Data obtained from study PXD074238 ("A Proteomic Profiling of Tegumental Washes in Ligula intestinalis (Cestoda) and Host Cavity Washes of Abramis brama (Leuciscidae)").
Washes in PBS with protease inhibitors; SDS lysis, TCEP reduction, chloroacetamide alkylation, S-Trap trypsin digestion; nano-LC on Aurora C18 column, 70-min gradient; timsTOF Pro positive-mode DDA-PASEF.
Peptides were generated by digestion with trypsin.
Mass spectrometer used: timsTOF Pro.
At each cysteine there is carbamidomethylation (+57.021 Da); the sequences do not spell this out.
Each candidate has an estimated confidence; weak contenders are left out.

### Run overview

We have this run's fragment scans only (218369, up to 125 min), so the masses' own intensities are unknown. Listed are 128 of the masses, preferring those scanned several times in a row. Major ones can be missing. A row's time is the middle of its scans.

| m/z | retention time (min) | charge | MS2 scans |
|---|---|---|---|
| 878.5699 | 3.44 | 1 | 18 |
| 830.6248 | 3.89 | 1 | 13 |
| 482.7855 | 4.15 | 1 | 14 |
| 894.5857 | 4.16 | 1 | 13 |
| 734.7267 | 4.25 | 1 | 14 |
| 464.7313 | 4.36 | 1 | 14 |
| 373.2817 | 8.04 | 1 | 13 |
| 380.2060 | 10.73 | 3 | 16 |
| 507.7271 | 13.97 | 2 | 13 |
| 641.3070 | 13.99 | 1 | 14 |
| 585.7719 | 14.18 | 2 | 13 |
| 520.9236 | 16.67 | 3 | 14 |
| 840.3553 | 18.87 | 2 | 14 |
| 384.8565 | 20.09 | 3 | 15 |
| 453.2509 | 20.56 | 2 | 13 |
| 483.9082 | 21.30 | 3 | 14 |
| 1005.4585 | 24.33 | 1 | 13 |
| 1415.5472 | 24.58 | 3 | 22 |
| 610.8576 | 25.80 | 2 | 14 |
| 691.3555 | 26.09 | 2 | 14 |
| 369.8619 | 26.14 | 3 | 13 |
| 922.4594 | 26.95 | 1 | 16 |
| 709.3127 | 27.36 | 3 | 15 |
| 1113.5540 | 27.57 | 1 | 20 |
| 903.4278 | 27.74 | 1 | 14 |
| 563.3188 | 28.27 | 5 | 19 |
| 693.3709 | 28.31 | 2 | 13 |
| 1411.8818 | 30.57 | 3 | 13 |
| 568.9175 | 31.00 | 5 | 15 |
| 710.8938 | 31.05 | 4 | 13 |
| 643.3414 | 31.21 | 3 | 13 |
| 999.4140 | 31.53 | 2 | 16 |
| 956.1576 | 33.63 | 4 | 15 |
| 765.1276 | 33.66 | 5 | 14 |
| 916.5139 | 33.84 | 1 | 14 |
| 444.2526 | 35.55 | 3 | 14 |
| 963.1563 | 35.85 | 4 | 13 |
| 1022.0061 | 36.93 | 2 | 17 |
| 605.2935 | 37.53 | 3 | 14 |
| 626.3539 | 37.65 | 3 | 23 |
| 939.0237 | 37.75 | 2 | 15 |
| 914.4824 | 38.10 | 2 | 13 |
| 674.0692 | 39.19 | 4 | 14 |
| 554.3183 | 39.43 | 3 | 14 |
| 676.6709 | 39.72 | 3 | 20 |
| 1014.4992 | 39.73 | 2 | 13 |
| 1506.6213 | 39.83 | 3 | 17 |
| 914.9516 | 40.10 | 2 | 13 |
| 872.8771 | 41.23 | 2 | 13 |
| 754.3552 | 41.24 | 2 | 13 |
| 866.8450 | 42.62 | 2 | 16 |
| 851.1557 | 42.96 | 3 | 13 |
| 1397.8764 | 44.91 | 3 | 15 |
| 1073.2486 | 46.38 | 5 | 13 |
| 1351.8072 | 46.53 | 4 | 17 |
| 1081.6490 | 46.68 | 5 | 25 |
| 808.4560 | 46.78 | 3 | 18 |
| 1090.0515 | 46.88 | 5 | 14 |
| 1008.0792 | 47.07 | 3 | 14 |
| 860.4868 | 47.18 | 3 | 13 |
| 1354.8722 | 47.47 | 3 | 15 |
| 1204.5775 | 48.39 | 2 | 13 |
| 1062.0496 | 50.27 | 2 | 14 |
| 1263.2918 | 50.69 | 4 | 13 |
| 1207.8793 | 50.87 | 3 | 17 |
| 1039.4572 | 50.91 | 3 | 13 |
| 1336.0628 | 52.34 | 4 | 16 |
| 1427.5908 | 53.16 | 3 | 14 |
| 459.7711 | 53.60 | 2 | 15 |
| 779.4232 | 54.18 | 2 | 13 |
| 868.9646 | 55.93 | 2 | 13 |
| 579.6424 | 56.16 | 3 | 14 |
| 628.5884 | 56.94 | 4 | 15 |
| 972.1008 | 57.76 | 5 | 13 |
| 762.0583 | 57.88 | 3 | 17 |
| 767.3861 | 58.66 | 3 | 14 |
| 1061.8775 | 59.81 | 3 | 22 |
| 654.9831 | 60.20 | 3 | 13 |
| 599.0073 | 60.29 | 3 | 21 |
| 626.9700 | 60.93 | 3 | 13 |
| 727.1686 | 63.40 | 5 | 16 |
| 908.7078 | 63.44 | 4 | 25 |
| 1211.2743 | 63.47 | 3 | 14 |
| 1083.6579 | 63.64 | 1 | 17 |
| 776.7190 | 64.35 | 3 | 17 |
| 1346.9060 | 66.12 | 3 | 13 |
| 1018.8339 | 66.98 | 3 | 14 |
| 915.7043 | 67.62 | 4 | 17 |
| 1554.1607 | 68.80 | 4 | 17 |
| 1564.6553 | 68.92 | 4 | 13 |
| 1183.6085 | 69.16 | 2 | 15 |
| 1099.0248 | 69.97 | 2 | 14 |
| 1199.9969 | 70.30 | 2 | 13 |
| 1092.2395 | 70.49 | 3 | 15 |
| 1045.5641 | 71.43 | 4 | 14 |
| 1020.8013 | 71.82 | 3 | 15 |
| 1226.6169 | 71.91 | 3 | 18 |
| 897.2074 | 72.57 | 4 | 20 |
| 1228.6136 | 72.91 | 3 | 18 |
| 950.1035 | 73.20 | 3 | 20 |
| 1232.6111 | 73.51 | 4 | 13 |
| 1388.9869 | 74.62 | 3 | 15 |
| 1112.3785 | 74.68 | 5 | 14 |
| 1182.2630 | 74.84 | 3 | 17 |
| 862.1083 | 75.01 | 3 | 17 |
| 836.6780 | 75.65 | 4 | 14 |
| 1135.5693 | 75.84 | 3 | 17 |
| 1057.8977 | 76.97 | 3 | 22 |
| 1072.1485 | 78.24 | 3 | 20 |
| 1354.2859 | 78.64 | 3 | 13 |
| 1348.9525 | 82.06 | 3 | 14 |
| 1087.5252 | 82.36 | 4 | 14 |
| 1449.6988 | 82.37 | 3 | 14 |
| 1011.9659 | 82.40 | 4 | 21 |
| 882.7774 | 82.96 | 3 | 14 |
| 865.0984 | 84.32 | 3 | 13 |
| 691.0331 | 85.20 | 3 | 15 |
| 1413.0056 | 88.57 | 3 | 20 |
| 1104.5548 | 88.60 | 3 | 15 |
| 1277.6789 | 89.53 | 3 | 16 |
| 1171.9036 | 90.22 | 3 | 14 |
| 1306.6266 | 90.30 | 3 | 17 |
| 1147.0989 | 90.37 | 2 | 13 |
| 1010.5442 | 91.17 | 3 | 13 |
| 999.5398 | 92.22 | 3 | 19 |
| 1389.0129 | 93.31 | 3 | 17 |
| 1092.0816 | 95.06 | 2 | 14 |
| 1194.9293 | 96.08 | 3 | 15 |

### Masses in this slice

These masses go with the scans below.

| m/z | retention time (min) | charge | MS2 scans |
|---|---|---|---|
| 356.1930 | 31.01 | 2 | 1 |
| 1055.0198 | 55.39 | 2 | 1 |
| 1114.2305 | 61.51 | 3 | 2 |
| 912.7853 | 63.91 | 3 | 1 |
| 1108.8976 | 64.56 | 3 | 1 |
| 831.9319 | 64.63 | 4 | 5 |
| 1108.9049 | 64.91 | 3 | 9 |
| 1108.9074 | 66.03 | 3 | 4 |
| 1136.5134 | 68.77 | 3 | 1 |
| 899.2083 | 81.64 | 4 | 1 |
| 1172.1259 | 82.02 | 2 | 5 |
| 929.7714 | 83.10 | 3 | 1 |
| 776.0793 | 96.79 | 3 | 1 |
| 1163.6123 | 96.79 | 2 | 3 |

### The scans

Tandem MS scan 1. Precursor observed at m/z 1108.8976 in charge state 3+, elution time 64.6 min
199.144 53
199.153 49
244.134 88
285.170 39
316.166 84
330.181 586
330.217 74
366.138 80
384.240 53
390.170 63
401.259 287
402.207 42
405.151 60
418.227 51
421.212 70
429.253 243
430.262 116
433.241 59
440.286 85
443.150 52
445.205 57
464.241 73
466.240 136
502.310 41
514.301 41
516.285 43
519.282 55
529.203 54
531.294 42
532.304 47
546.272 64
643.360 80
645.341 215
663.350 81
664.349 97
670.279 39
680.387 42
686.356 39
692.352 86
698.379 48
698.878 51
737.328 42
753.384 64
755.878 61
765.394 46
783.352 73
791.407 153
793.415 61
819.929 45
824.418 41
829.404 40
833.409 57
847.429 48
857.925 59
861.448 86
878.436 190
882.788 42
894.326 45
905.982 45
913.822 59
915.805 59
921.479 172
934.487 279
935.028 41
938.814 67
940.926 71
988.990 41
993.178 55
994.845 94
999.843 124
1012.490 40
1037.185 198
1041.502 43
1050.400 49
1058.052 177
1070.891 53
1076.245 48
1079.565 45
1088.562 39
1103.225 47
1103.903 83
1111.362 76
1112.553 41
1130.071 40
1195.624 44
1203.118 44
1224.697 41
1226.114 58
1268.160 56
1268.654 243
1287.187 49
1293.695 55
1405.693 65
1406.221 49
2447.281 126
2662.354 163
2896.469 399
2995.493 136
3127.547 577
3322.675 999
Top candidate: VVMVSFQSGYLFVQTDKPIYTPGSNVQYR picked at isotope +1 (long shot, 30%); alternatively VVMVSFQSGYLFVQ[+0.9840]TDKPIYTPGSNVQYR (long shot, 10%); alternatively VVMVSFQSGYLFVQTDKPIYTPGSN[+0.9840]VQYR (long shot, 10%)
Fragment ions for the first candidate: y3 466.240 | b2 199.144 | b3 330.181 | b4 429.253 | b5 516.285 | b6 663.350 | b7 791.407 | b8 878.436 | y13-NH3++ 753.384 | b6-H2O 645.341 | a4 401.259 | b6 M+1 664.349

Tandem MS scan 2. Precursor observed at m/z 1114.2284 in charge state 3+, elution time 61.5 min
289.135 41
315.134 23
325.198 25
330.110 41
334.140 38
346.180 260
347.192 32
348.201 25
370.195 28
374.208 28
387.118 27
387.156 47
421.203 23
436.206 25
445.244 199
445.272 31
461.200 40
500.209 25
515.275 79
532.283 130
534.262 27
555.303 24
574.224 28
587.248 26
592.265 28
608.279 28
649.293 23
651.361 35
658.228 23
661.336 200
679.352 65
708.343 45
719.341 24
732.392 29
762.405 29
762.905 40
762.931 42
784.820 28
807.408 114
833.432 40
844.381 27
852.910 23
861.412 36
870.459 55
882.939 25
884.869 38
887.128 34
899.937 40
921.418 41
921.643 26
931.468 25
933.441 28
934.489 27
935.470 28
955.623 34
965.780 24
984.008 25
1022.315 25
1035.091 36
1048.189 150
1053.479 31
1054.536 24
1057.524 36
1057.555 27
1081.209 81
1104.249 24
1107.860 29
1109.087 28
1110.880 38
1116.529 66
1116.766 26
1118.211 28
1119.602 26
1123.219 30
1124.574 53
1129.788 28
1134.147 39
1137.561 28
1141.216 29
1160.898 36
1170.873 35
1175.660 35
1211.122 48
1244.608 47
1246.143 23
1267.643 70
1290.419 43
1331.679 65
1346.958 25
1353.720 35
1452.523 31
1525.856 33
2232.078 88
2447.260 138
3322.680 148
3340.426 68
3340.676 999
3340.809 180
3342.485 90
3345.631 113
Top candidate: VVM[+15.9949]VSFQSGYLFVQTDKPIYTPGSN[+0.9840]VQYR (toss-up, 40%); alternatively VVM[+15.9949]VSFQSGYLFVQTDKPIYTPGSNVQ[+0.9840]YR (long shot, 25%)
Fragment ions for the first candidate: y13++ 762.405 | y17++ 984.008 | y18++ 1057.524 | y21 2447.260 | y22++ 1267.643 | y23++ 1331.679 | y27+++ 1048.189 | y28+++ 1081.209 | b3 346.180 | b4 445.244 | b5 532.283 | b6 679.352 | b7 807.408 | y15-H2O++ 861.412 | b6-H2O 661.336 | b9-H2O 933.441 | a6 651.361 | prec 3340.676 | internal PIY 374.208 | y13++ M+1 762.905

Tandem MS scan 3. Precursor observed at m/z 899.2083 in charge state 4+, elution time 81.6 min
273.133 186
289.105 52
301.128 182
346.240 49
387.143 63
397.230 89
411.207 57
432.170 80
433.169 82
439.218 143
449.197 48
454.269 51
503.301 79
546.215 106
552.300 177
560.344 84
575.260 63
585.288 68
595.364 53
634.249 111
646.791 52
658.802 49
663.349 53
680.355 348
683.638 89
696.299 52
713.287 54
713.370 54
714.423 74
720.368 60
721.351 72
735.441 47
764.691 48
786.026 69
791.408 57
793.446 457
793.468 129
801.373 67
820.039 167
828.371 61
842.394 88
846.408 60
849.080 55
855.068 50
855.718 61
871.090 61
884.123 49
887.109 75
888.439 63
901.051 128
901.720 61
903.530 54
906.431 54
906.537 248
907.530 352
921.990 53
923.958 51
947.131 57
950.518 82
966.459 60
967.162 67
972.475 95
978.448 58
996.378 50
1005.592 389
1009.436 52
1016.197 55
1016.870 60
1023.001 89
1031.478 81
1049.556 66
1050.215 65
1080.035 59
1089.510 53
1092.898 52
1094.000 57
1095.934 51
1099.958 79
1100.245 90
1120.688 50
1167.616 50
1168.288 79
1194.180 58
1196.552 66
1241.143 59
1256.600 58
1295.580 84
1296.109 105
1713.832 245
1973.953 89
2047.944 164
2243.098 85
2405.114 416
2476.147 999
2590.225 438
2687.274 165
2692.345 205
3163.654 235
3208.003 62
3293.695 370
Top candidate: NWMNSLGVNPHVNHLYGDLQDALVILQLYEK (near certain, 99%)
Fragment ions: y3 439.218 | y4 552.300 | y5 680.355 | y6 793.446 | y6++ 397.230 | y7 906.537 | y8 1005.592 | y8++ 503.301 | y10++ 595.364 | y21++ 1241.143 | y27+++ 1016.870 | y29 3293.695 | b2 301.128 | b3 432.170 | b4 546.215 | b15 1713.832 | b18+++ 683.638 | b19+++ 721.351 | b21 2405.114 | b22 2476.147 | a2 273.133 | internal PHVNH 585.288

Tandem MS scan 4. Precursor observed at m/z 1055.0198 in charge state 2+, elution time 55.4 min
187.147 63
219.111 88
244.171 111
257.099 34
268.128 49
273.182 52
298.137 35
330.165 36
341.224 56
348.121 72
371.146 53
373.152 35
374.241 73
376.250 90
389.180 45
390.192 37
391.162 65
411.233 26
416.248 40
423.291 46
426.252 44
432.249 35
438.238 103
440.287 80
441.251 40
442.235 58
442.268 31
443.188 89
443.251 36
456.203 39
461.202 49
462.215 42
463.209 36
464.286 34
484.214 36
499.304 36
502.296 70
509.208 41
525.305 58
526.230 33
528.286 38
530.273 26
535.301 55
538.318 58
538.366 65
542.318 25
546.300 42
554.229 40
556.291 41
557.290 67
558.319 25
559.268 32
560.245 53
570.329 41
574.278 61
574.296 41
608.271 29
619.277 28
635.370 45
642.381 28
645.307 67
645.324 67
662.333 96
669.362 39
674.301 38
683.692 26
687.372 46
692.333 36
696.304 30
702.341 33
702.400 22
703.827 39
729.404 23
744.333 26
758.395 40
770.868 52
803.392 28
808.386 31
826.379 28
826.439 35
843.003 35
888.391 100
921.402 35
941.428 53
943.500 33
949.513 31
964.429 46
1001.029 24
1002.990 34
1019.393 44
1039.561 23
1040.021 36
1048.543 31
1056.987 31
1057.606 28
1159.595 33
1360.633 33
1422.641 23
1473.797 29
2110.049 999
Top candidate: MDTLLIAGQINNYCQNIK (very likely, 90%)
Fragment ions: y3 374.241 | y4 502.296 | y5 662.333 | b3 348.121 | b4 461.202 | b5 574.296 | b6 687.372 | b9 943.500 | y5-NH3 645.307 | b4-H2O 443.188 | b5-H2O 556.291 | b6-H2O 669.362 | b10-NH3 1039.561

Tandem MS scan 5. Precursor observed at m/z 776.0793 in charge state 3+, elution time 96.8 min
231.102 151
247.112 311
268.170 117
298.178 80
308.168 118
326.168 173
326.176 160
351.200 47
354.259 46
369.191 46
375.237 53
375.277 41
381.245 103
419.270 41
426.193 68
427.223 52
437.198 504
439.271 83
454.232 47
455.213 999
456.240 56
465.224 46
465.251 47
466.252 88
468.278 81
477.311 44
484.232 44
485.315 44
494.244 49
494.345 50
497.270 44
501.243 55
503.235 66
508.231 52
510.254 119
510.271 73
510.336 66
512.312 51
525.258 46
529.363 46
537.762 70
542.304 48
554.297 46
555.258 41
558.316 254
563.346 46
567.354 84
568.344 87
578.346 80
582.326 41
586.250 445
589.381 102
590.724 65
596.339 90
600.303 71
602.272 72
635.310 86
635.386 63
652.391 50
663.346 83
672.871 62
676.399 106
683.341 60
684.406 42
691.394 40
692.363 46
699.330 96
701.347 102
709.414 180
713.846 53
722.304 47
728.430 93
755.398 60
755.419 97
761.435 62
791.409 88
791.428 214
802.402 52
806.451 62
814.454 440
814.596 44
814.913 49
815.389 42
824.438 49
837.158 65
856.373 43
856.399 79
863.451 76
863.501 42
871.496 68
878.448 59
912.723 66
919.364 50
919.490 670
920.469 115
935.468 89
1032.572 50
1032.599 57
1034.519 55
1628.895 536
Top candidate: [-17.0265]-QLTEMLPGILSQLGADSLTSLR (very likely, 90%)
Fragment ions: y3 375.237 | y6 676.399 | y7 791.428 | y9 919.490 | y10 1032.572 | y16++ 814.454 | b3 326.168 | b4 455.213 | b5 586.250 | b6 699.330 | b4-H2O 437.198 | a3 298.178 | internal PGILS 468.278 | internal PGILSQ 596.339

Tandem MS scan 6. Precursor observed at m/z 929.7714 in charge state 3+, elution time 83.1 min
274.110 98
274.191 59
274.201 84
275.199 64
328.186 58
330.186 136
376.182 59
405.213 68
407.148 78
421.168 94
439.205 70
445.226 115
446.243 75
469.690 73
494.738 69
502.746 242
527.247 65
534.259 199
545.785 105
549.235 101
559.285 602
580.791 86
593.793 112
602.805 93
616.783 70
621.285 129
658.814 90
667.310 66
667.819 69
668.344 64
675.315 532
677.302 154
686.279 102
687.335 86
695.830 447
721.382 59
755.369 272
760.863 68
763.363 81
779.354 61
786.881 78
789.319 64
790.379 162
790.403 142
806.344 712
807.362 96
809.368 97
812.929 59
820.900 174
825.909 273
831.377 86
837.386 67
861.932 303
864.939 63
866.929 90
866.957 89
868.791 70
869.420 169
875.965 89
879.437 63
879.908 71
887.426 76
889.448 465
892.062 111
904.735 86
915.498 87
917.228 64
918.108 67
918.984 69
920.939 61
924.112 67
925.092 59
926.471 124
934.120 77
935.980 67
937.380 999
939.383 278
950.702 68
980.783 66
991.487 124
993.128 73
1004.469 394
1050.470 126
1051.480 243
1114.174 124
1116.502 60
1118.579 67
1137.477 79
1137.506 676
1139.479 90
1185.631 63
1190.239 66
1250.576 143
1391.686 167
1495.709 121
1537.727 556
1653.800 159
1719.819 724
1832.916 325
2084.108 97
Top candidate: RNDYQLVDISEGFLSLMMDNGDVR (near certain, 99%)
Fragment ions: y2 274.191 | y4 446.243 | y6 675.315 | y7 806.344 | y8 937.380 | y9 1050.470 | y10 1137.506 | y11 1250.576 | b4 549.235 | b5 677.302 | b6 790.379 | b7 889.448 | b7++ 445.226 | b8 1004.469 | b8++ 502.746 | b9++ 559.285 | b10++ 602.805 | b11++ 667.310 | b12++ 695.830 | b13 1537.727 | b14++ 825.909 | b15++ 869.420 | b17++ 991.487 | y7-NH3 789.319 | y11-H2O++ 616.783 | b10-H2O++ 593.793 | b11-NH3++ 658.814 | b13-NH3++ 760.863 | b15-H2O 1719.819 | b16-H2O 1832.916 | prec-NH3+++ 924.112 | internal LVD 328.186 | internal YQL 405.213

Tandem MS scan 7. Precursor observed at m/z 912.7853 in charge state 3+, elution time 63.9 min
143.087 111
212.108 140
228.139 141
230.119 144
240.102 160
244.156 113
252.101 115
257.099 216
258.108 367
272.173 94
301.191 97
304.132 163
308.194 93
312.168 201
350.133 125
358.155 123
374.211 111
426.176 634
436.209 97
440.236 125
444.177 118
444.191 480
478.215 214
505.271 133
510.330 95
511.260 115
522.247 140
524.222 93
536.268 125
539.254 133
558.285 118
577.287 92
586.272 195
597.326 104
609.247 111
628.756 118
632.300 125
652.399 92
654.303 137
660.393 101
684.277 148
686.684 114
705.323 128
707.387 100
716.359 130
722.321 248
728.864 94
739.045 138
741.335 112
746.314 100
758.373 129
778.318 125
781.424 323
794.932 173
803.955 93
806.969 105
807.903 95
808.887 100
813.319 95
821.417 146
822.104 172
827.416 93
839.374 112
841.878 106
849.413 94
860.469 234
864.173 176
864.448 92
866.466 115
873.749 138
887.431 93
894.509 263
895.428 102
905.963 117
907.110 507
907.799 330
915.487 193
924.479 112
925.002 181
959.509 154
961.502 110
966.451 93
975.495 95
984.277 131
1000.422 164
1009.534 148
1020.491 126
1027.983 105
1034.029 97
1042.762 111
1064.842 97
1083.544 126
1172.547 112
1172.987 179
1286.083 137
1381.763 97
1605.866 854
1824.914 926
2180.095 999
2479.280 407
Top candidate: EQWLNSMEIPEKLEDLEVIQHR (very likely, 90%)
Fragment ions: y3 440.236 | y5 652.399 | y6 781.424 | y7 894.509 | y8 1009.534 | y8++ 505.271 | y13 1605.866 | y15++ 924.479 | y18 2180.095 | y20 2479.280 | b2 258.108 | b3 444.191 | y3-NH3++ 212.108 | y13-NH3++ 794.932 | y15-H2O++ 915.487 | b2-H2O 240.102 | b3-H2O 426.176 | b4-H2O 539.254 | b6-NH3 741.335 | b8-H2O 1000.422 | b18-H2O++ 1083.544 | prec-NH3+++ 907.110 | internal PEKLE 597.326

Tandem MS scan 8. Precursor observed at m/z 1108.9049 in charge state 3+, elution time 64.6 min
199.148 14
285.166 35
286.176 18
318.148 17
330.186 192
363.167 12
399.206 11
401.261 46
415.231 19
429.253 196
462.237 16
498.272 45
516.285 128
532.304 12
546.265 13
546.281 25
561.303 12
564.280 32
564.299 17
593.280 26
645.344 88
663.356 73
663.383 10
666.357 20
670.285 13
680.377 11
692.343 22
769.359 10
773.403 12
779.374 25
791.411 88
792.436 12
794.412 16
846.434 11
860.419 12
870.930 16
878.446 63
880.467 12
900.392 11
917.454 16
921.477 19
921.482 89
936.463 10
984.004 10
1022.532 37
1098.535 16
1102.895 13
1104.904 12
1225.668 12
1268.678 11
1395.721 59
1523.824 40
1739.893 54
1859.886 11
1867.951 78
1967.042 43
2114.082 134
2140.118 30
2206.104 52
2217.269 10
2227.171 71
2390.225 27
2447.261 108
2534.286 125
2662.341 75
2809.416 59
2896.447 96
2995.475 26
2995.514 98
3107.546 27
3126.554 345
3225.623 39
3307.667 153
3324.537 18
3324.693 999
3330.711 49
Top candidate: VVMVSFQSGYLFVQTDKPIYTPGSN[+0.9840]VQYR (likely, 65%); alternatively VVMVSFQSGYLFVQTDKPIYTPGSNVQ[+0.9840]YR (long shot, 20%)
Fragment ions for the first candidate: y10++ 593.280 | y12 1395.721 | y13 1523.824 | y15 1739.893 | y16 1867.951 | y17 1967.042 | y17++ 984.004 | y18 2114.082 | y19 2227.171 | y20 2390.225 | y21 2447.261 | y22 2534.286 | y23 2662.341 | y24 2809.416 | y25 2896.447 | y26 2995.475 | y27 3126.554 | y28 3225.623 | b2 199.148 | b3 330.186 | b4 429.253 | b5 516.285 | b6 663.356 | b7 791.411 | b8 878.446 | b10 1098.535 | b19 2140.118 | b5-H2O 498.272 | b6-H2O 645.344 | b7-H2O 773.403 | b8-H2O 860.419 | b9-H2O 917.454 | a4 401.261 | prec-H2O+++ 1102.895 | prec 3324.693 | internal VSFQ 462.237

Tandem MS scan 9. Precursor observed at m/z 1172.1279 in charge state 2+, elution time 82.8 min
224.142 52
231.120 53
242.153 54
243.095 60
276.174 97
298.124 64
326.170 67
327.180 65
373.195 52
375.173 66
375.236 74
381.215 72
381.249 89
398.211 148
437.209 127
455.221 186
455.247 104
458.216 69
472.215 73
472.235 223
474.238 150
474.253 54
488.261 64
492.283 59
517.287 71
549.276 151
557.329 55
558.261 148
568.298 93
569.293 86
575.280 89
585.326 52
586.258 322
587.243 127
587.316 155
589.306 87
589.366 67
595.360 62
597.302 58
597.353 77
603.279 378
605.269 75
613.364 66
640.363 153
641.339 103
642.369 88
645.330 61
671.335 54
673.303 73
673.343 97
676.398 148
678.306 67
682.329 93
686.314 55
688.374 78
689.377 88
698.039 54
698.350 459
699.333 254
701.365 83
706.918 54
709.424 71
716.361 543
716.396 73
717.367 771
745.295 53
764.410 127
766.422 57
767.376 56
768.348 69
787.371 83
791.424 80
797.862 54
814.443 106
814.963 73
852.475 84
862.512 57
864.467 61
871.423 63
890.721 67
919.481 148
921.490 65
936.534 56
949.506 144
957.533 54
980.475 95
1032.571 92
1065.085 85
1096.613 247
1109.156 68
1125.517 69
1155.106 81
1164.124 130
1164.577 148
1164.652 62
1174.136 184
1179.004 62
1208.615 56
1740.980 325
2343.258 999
Relative to scan 5, the neutral mass is about 17.03 Da heavier. Shared peaks include scan 5's y3, y6, y7, y9, y10 and y16++. Moved by the same mass: that scan's b4 to 472.235, b5 to 603.279, b6 to 716.361.
Top candidate: QLTEMLPGILSQLGADSLTSLR (near certain, 99%)
Fragment ions: y3 375.236 | y5 589.366 | y6 676.398 | y7 791.424 | y9 919.481 | y10 1032.571 | y16++ 814.443 | y17 1740.980 | y18++ 936.534 | b2 242.153 | b4 472.235 | b5 603.279 | b6 716.361 | b10 1096.613 | b2-H2O 224.142 | b3-NH3 326.170 | b4-NH3 455.221 | b5-NH3 586.258 | b6-H2O 698.350 | b6-NH3 699.333 | prec 2343.258 | internal LPGI 381.249

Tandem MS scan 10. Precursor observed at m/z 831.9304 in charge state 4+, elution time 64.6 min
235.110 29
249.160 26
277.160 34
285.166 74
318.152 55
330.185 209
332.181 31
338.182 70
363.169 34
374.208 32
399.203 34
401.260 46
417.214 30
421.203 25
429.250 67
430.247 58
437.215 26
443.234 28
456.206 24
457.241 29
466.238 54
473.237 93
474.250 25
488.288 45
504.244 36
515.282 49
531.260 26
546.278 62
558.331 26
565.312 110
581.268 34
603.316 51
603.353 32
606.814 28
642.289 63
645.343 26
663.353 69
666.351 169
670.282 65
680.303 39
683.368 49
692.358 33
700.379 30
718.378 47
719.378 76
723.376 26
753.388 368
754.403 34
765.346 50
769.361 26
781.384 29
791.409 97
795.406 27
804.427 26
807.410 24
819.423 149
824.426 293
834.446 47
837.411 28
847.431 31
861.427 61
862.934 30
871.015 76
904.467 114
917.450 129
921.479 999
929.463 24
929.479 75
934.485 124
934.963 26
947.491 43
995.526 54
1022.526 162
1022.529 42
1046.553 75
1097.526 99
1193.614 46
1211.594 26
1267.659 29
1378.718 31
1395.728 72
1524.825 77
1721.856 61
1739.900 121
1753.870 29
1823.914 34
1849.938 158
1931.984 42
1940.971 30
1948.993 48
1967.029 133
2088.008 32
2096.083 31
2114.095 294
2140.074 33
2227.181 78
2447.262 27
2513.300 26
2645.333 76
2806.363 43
Top candidate: VVMVSFQSGYLFVQTDKPIYTPGSNVQYR picked at isotope +1 (very likely, 85%)
Fragment ions: y2 338.182 | y3 466.238 | y4 565.312 | y14++ 819.423 | b3 330.185 | b4 429.250 | b6 663.353 | b7 791.409 | b11 1211.594 | b19 2140.074 | b24 2645.333 | y13-NH3++ 753.388 | y15-NH3 1721.856 | y16-NH3 1849.938 | y17-NH3 1948.993 | y18-NH3 2096.083 | b6-H2O 645.343 | b8-NH3 861.427 | b9-H2O 917.450 | b11-H2O 1193.614 | a4 401.260 | internal PIY 374.208 | internal VMVS 417.214 | internal QTDK 473.237 | internal LFVQ 488.288

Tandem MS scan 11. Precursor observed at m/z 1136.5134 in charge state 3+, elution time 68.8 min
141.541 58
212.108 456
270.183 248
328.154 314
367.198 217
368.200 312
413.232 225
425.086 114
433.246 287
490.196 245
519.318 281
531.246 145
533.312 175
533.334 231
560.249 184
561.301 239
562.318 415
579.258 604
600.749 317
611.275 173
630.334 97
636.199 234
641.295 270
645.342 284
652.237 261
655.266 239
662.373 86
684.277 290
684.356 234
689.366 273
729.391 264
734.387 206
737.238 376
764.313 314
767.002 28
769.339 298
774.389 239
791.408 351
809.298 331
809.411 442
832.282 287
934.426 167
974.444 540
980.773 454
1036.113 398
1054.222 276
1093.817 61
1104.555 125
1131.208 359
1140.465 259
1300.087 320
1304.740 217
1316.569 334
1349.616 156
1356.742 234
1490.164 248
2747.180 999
Top candidate: GVLYQTFCDMTTAGGGWTLVASVHENNMYGK (toss-up, 60%)
Fragment ions: y3 367.198 | y24++ 1300.087 | b3 270.183 | b4 433.246 | b5 561.301 | b7 809.411 | b11 1316.569 | b7-H2O 791.408 | a5 533.312

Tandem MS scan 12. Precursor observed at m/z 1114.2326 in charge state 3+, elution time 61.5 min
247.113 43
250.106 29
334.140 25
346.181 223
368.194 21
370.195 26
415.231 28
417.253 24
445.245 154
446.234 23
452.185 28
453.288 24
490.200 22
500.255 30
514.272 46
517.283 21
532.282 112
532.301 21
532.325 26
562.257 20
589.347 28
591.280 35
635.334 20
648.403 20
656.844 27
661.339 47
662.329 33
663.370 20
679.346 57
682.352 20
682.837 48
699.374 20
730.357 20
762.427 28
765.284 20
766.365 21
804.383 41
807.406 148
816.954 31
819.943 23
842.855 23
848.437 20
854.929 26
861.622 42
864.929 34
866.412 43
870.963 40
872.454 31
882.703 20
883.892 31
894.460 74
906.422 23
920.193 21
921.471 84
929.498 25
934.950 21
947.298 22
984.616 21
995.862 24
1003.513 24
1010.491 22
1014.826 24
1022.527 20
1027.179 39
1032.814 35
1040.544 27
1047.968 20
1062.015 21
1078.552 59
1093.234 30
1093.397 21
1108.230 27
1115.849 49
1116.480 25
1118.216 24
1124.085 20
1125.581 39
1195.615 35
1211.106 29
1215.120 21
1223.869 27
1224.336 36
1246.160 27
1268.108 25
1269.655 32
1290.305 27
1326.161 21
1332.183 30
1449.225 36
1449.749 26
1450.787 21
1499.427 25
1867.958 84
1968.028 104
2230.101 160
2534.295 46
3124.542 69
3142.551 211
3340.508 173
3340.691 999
Top candidate: VVM[+15.9949]VSFQSGYLFVQTDKPIYTPGSNVQYR picked at isotope +1 (long shot, 15%); alternatively VVM[+15.9949]VSFQSGYLFVQTDKPIYTPGSN[+0.9840]VQYR (long shot, 15%); alternatively VVM[+15.9949]VSFQSGYLFVQTDKPIYTPGSNVQ[+0.9840]YR (long shot, 10%); alternatively VVM[+15.9949]VSFQSGYLFVQ[+0.9840]TDKPIYTPGSNVQYR (long shot, 10%)
Fragment ions for the first candidate: b3 346.181 | b4 445.245 | b5 532.282 | b6 679.346 | b7 807.406 | b19++ 1078.552 | y5-NH3 662.329 | y9-H2O 1003.513 | y21-NH3++ 1215.120 | y27-NH3 3124.542 | b5-H2O 514.272 | b6-H2O 661.339 | a4 417.253 | prec-NH3+++ 1108.230 | internal M[+15.9949]VS 334.140

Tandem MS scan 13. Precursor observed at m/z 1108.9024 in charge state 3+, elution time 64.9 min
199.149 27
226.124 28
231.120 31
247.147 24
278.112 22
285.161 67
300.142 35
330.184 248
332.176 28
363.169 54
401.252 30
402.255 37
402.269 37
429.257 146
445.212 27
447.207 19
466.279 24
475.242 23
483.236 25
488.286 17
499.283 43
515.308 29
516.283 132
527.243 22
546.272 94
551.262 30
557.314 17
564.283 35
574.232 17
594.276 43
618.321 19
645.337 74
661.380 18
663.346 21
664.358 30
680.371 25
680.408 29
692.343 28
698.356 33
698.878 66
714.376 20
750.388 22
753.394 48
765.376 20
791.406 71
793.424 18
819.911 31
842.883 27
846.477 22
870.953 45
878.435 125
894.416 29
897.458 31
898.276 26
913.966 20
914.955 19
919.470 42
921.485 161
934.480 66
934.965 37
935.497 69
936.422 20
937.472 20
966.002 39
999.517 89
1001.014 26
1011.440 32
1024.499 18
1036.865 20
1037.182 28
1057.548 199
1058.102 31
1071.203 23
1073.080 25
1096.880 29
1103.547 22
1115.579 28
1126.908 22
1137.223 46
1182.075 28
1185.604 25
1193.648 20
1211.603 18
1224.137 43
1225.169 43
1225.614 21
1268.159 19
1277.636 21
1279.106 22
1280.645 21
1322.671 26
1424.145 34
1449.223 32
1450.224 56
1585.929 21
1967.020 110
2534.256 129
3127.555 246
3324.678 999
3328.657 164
Top candidate: VVMVSFQSGYLFVQTDKPIYTPGSN[+0.9840]VQYR (toss-up, 45%); alternatively VVMVSFQSGYLFVQTDKPIYTPGSNVQ[+0.9840]YR (long shot, 30%)
Fragment ions for the first candidate: y12++ 698.356 | y14++ 819.911 | y16++ 934.480 | y17 1967.020 | y18++ 1057.548 | y21++ 1224.137 | y22 2534.256 | b3 330.184 | b4 429.257 | b5 516.283 | b6 663.346 | b7 791.406 | b8 878.435 | b11 1211.603 | y11-H2O 1280.645 | y13-H2O++ 753.394 | y23-H2O++ 1322.671 | b6-H2O 645.337 | prec 3324.678 | internal SFQ 363.169 | internal LFVQ 488.286

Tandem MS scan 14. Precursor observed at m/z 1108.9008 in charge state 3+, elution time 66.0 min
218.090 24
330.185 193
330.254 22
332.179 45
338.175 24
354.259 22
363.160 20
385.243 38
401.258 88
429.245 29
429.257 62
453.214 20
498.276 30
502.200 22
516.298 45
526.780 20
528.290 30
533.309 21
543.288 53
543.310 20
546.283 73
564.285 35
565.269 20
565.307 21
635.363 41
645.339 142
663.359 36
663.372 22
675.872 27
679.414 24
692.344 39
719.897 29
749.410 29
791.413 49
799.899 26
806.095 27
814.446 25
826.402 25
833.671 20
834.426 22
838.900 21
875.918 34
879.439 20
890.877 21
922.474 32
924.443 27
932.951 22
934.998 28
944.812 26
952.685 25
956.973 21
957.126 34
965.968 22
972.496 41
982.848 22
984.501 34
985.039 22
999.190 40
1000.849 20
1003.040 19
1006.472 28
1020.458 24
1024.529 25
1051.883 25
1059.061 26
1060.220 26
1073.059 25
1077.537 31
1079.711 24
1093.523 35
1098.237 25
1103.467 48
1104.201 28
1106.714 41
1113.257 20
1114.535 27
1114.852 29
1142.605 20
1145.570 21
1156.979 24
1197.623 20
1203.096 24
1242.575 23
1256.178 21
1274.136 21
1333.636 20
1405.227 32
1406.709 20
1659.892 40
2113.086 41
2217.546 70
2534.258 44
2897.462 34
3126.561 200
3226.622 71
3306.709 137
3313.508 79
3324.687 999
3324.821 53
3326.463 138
Top candidate: VVMVSFQSGYLFVQTDKPIYTPGSNVQYR picked at isotope +1 (toss-up, 55%)
Fragment ions: y4 565.307 | y18 2113.086 | b3 330.185 | b4 429.257 | b6 663.359 | b7 791.413 | b5-H2O 498.276 | b6-H2O 645.339 | b17-NH3++ 956.973 | a4 401.258 | a6 635.363

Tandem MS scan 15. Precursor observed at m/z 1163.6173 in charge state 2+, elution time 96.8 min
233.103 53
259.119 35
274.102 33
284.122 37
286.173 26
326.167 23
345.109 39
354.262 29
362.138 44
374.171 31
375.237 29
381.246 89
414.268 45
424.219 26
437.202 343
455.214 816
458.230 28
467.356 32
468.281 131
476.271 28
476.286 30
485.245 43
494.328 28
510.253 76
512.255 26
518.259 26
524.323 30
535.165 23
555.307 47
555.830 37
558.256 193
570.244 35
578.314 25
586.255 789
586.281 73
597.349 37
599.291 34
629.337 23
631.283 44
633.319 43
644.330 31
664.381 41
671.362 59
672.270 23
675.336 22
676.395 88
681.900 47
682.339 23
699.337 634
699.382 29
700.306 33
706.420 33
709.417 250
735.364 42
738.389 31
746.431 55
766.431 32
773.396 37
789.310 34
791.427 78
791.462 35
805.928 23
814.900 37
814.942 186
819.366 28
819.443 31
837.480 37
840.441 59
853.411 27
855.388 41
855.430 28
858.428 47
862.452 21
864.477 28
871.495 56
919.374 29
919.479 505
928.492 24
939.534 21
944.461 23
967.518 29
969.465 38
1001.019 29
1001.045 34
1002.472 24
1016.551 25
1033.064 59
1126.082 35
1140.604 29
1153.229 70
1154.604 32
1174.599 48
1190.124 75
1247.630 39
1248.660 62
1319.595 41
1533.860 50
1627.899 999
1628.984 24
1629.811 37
Same neutral mass as scan 5, in a different charge state and at about the same time. Shared peaks include that scan's b3, b4, b5, b6, y3, y6, y7 and y9.
Top candidate: [-17.0265]-QLTEMLPGILSQLGADSLTSLR (near certain, 99%)
Fragment ions: y3 375.237 | y4 476.286 | y6 676.395 | y7 791.427 | y8 862.452 | y9 919.479 | y16 1627.899 | y19++ 1001.045 | b3 326.167 | b4 455.214 | b5 586.255 | b6 699.337 | b8 853.411 | y16-NH3++ 805.928 | b4-H2O 437.202 | a5 558.256 | prec-H2O++ 1154.604 | internal ADS 274.102 | internal TEM 362.138 | internal EML 374.171 | internal LPGI 381.246 | internal PGILS 468.281

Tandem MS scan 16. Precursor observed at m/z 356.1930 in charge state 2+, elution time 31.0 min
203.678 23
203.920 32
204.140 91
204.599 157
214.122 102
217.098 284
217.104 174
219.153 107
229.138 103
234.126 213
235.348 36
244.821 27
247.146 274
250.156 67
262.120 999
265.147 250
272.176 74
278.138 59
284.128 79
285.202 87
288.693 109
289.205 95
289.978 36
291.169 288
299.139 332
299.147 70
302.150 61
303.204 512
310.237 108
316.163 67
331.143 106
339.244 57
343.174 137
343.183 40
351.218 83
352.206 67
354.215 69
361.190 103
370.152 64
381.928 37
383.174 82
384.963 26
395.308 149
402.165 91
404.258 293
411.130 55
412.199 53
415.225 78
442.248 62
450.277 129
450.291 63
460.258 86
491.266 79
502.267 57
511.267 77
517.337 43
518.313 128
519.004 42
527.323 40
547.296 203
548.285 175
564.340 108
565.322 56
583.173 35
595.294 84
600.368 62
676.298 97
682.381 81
Top candidate: no peptide assigned

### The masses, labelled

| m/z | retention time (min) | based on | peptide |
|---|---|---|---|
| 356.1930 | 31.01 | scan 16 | no label |
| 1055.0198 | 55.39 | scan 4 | MDTLLIAGQINNYCQNIK |
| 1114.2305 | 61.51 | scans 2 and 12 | VVM[+15.9949]VSFQSGYLFVQTDKPIYTPGSN[+0.9840]VQYR (only a guess) |
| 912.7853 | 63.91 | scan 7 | EQWLNSMEIPEKLEDLEVIQHR |
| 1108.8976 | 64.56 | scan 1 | VVMVSFQSGYLFVQTDKPIYTPGSNVQYR picked at isotope +1 (only a guess) |
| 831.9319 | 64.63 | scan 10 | VVMVSFQSGYLFVQTDKPIYTPGSNVQYR picked at isotope +1 |
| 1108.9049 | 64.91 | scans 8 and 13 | VVMVSFQSGYLFVQTDKPIYTPGSN[+0.9840]VQYR (uncertain) |
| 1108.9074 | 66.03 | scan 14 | VVMVSFQSGYLFVQTDKPIYTPGSNVQYR picked at isotope +1 (uncertain) |
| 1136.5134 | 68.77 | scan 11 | GVLYQTFCDMTTAGGGWTLVASVHENNMYGK (uncertain) |
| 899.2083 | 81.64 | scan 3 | NWMNSLGVNPHVNHLYGDLQDALVILQLYEK |
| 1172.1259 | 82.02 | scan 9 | QLTEMLPGILSQLGADSLTSLR |
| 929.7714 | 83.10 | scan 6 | RNDYQLVDISEGFLSLMMDNGDVR |
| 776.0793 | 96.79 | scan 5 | [-17.0265]-QLTEMLPGILSQLGADSLTSLR |
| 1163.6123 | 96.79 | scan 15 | [-17.0265]-QLTEMLPGILSQLGADSLTSLR |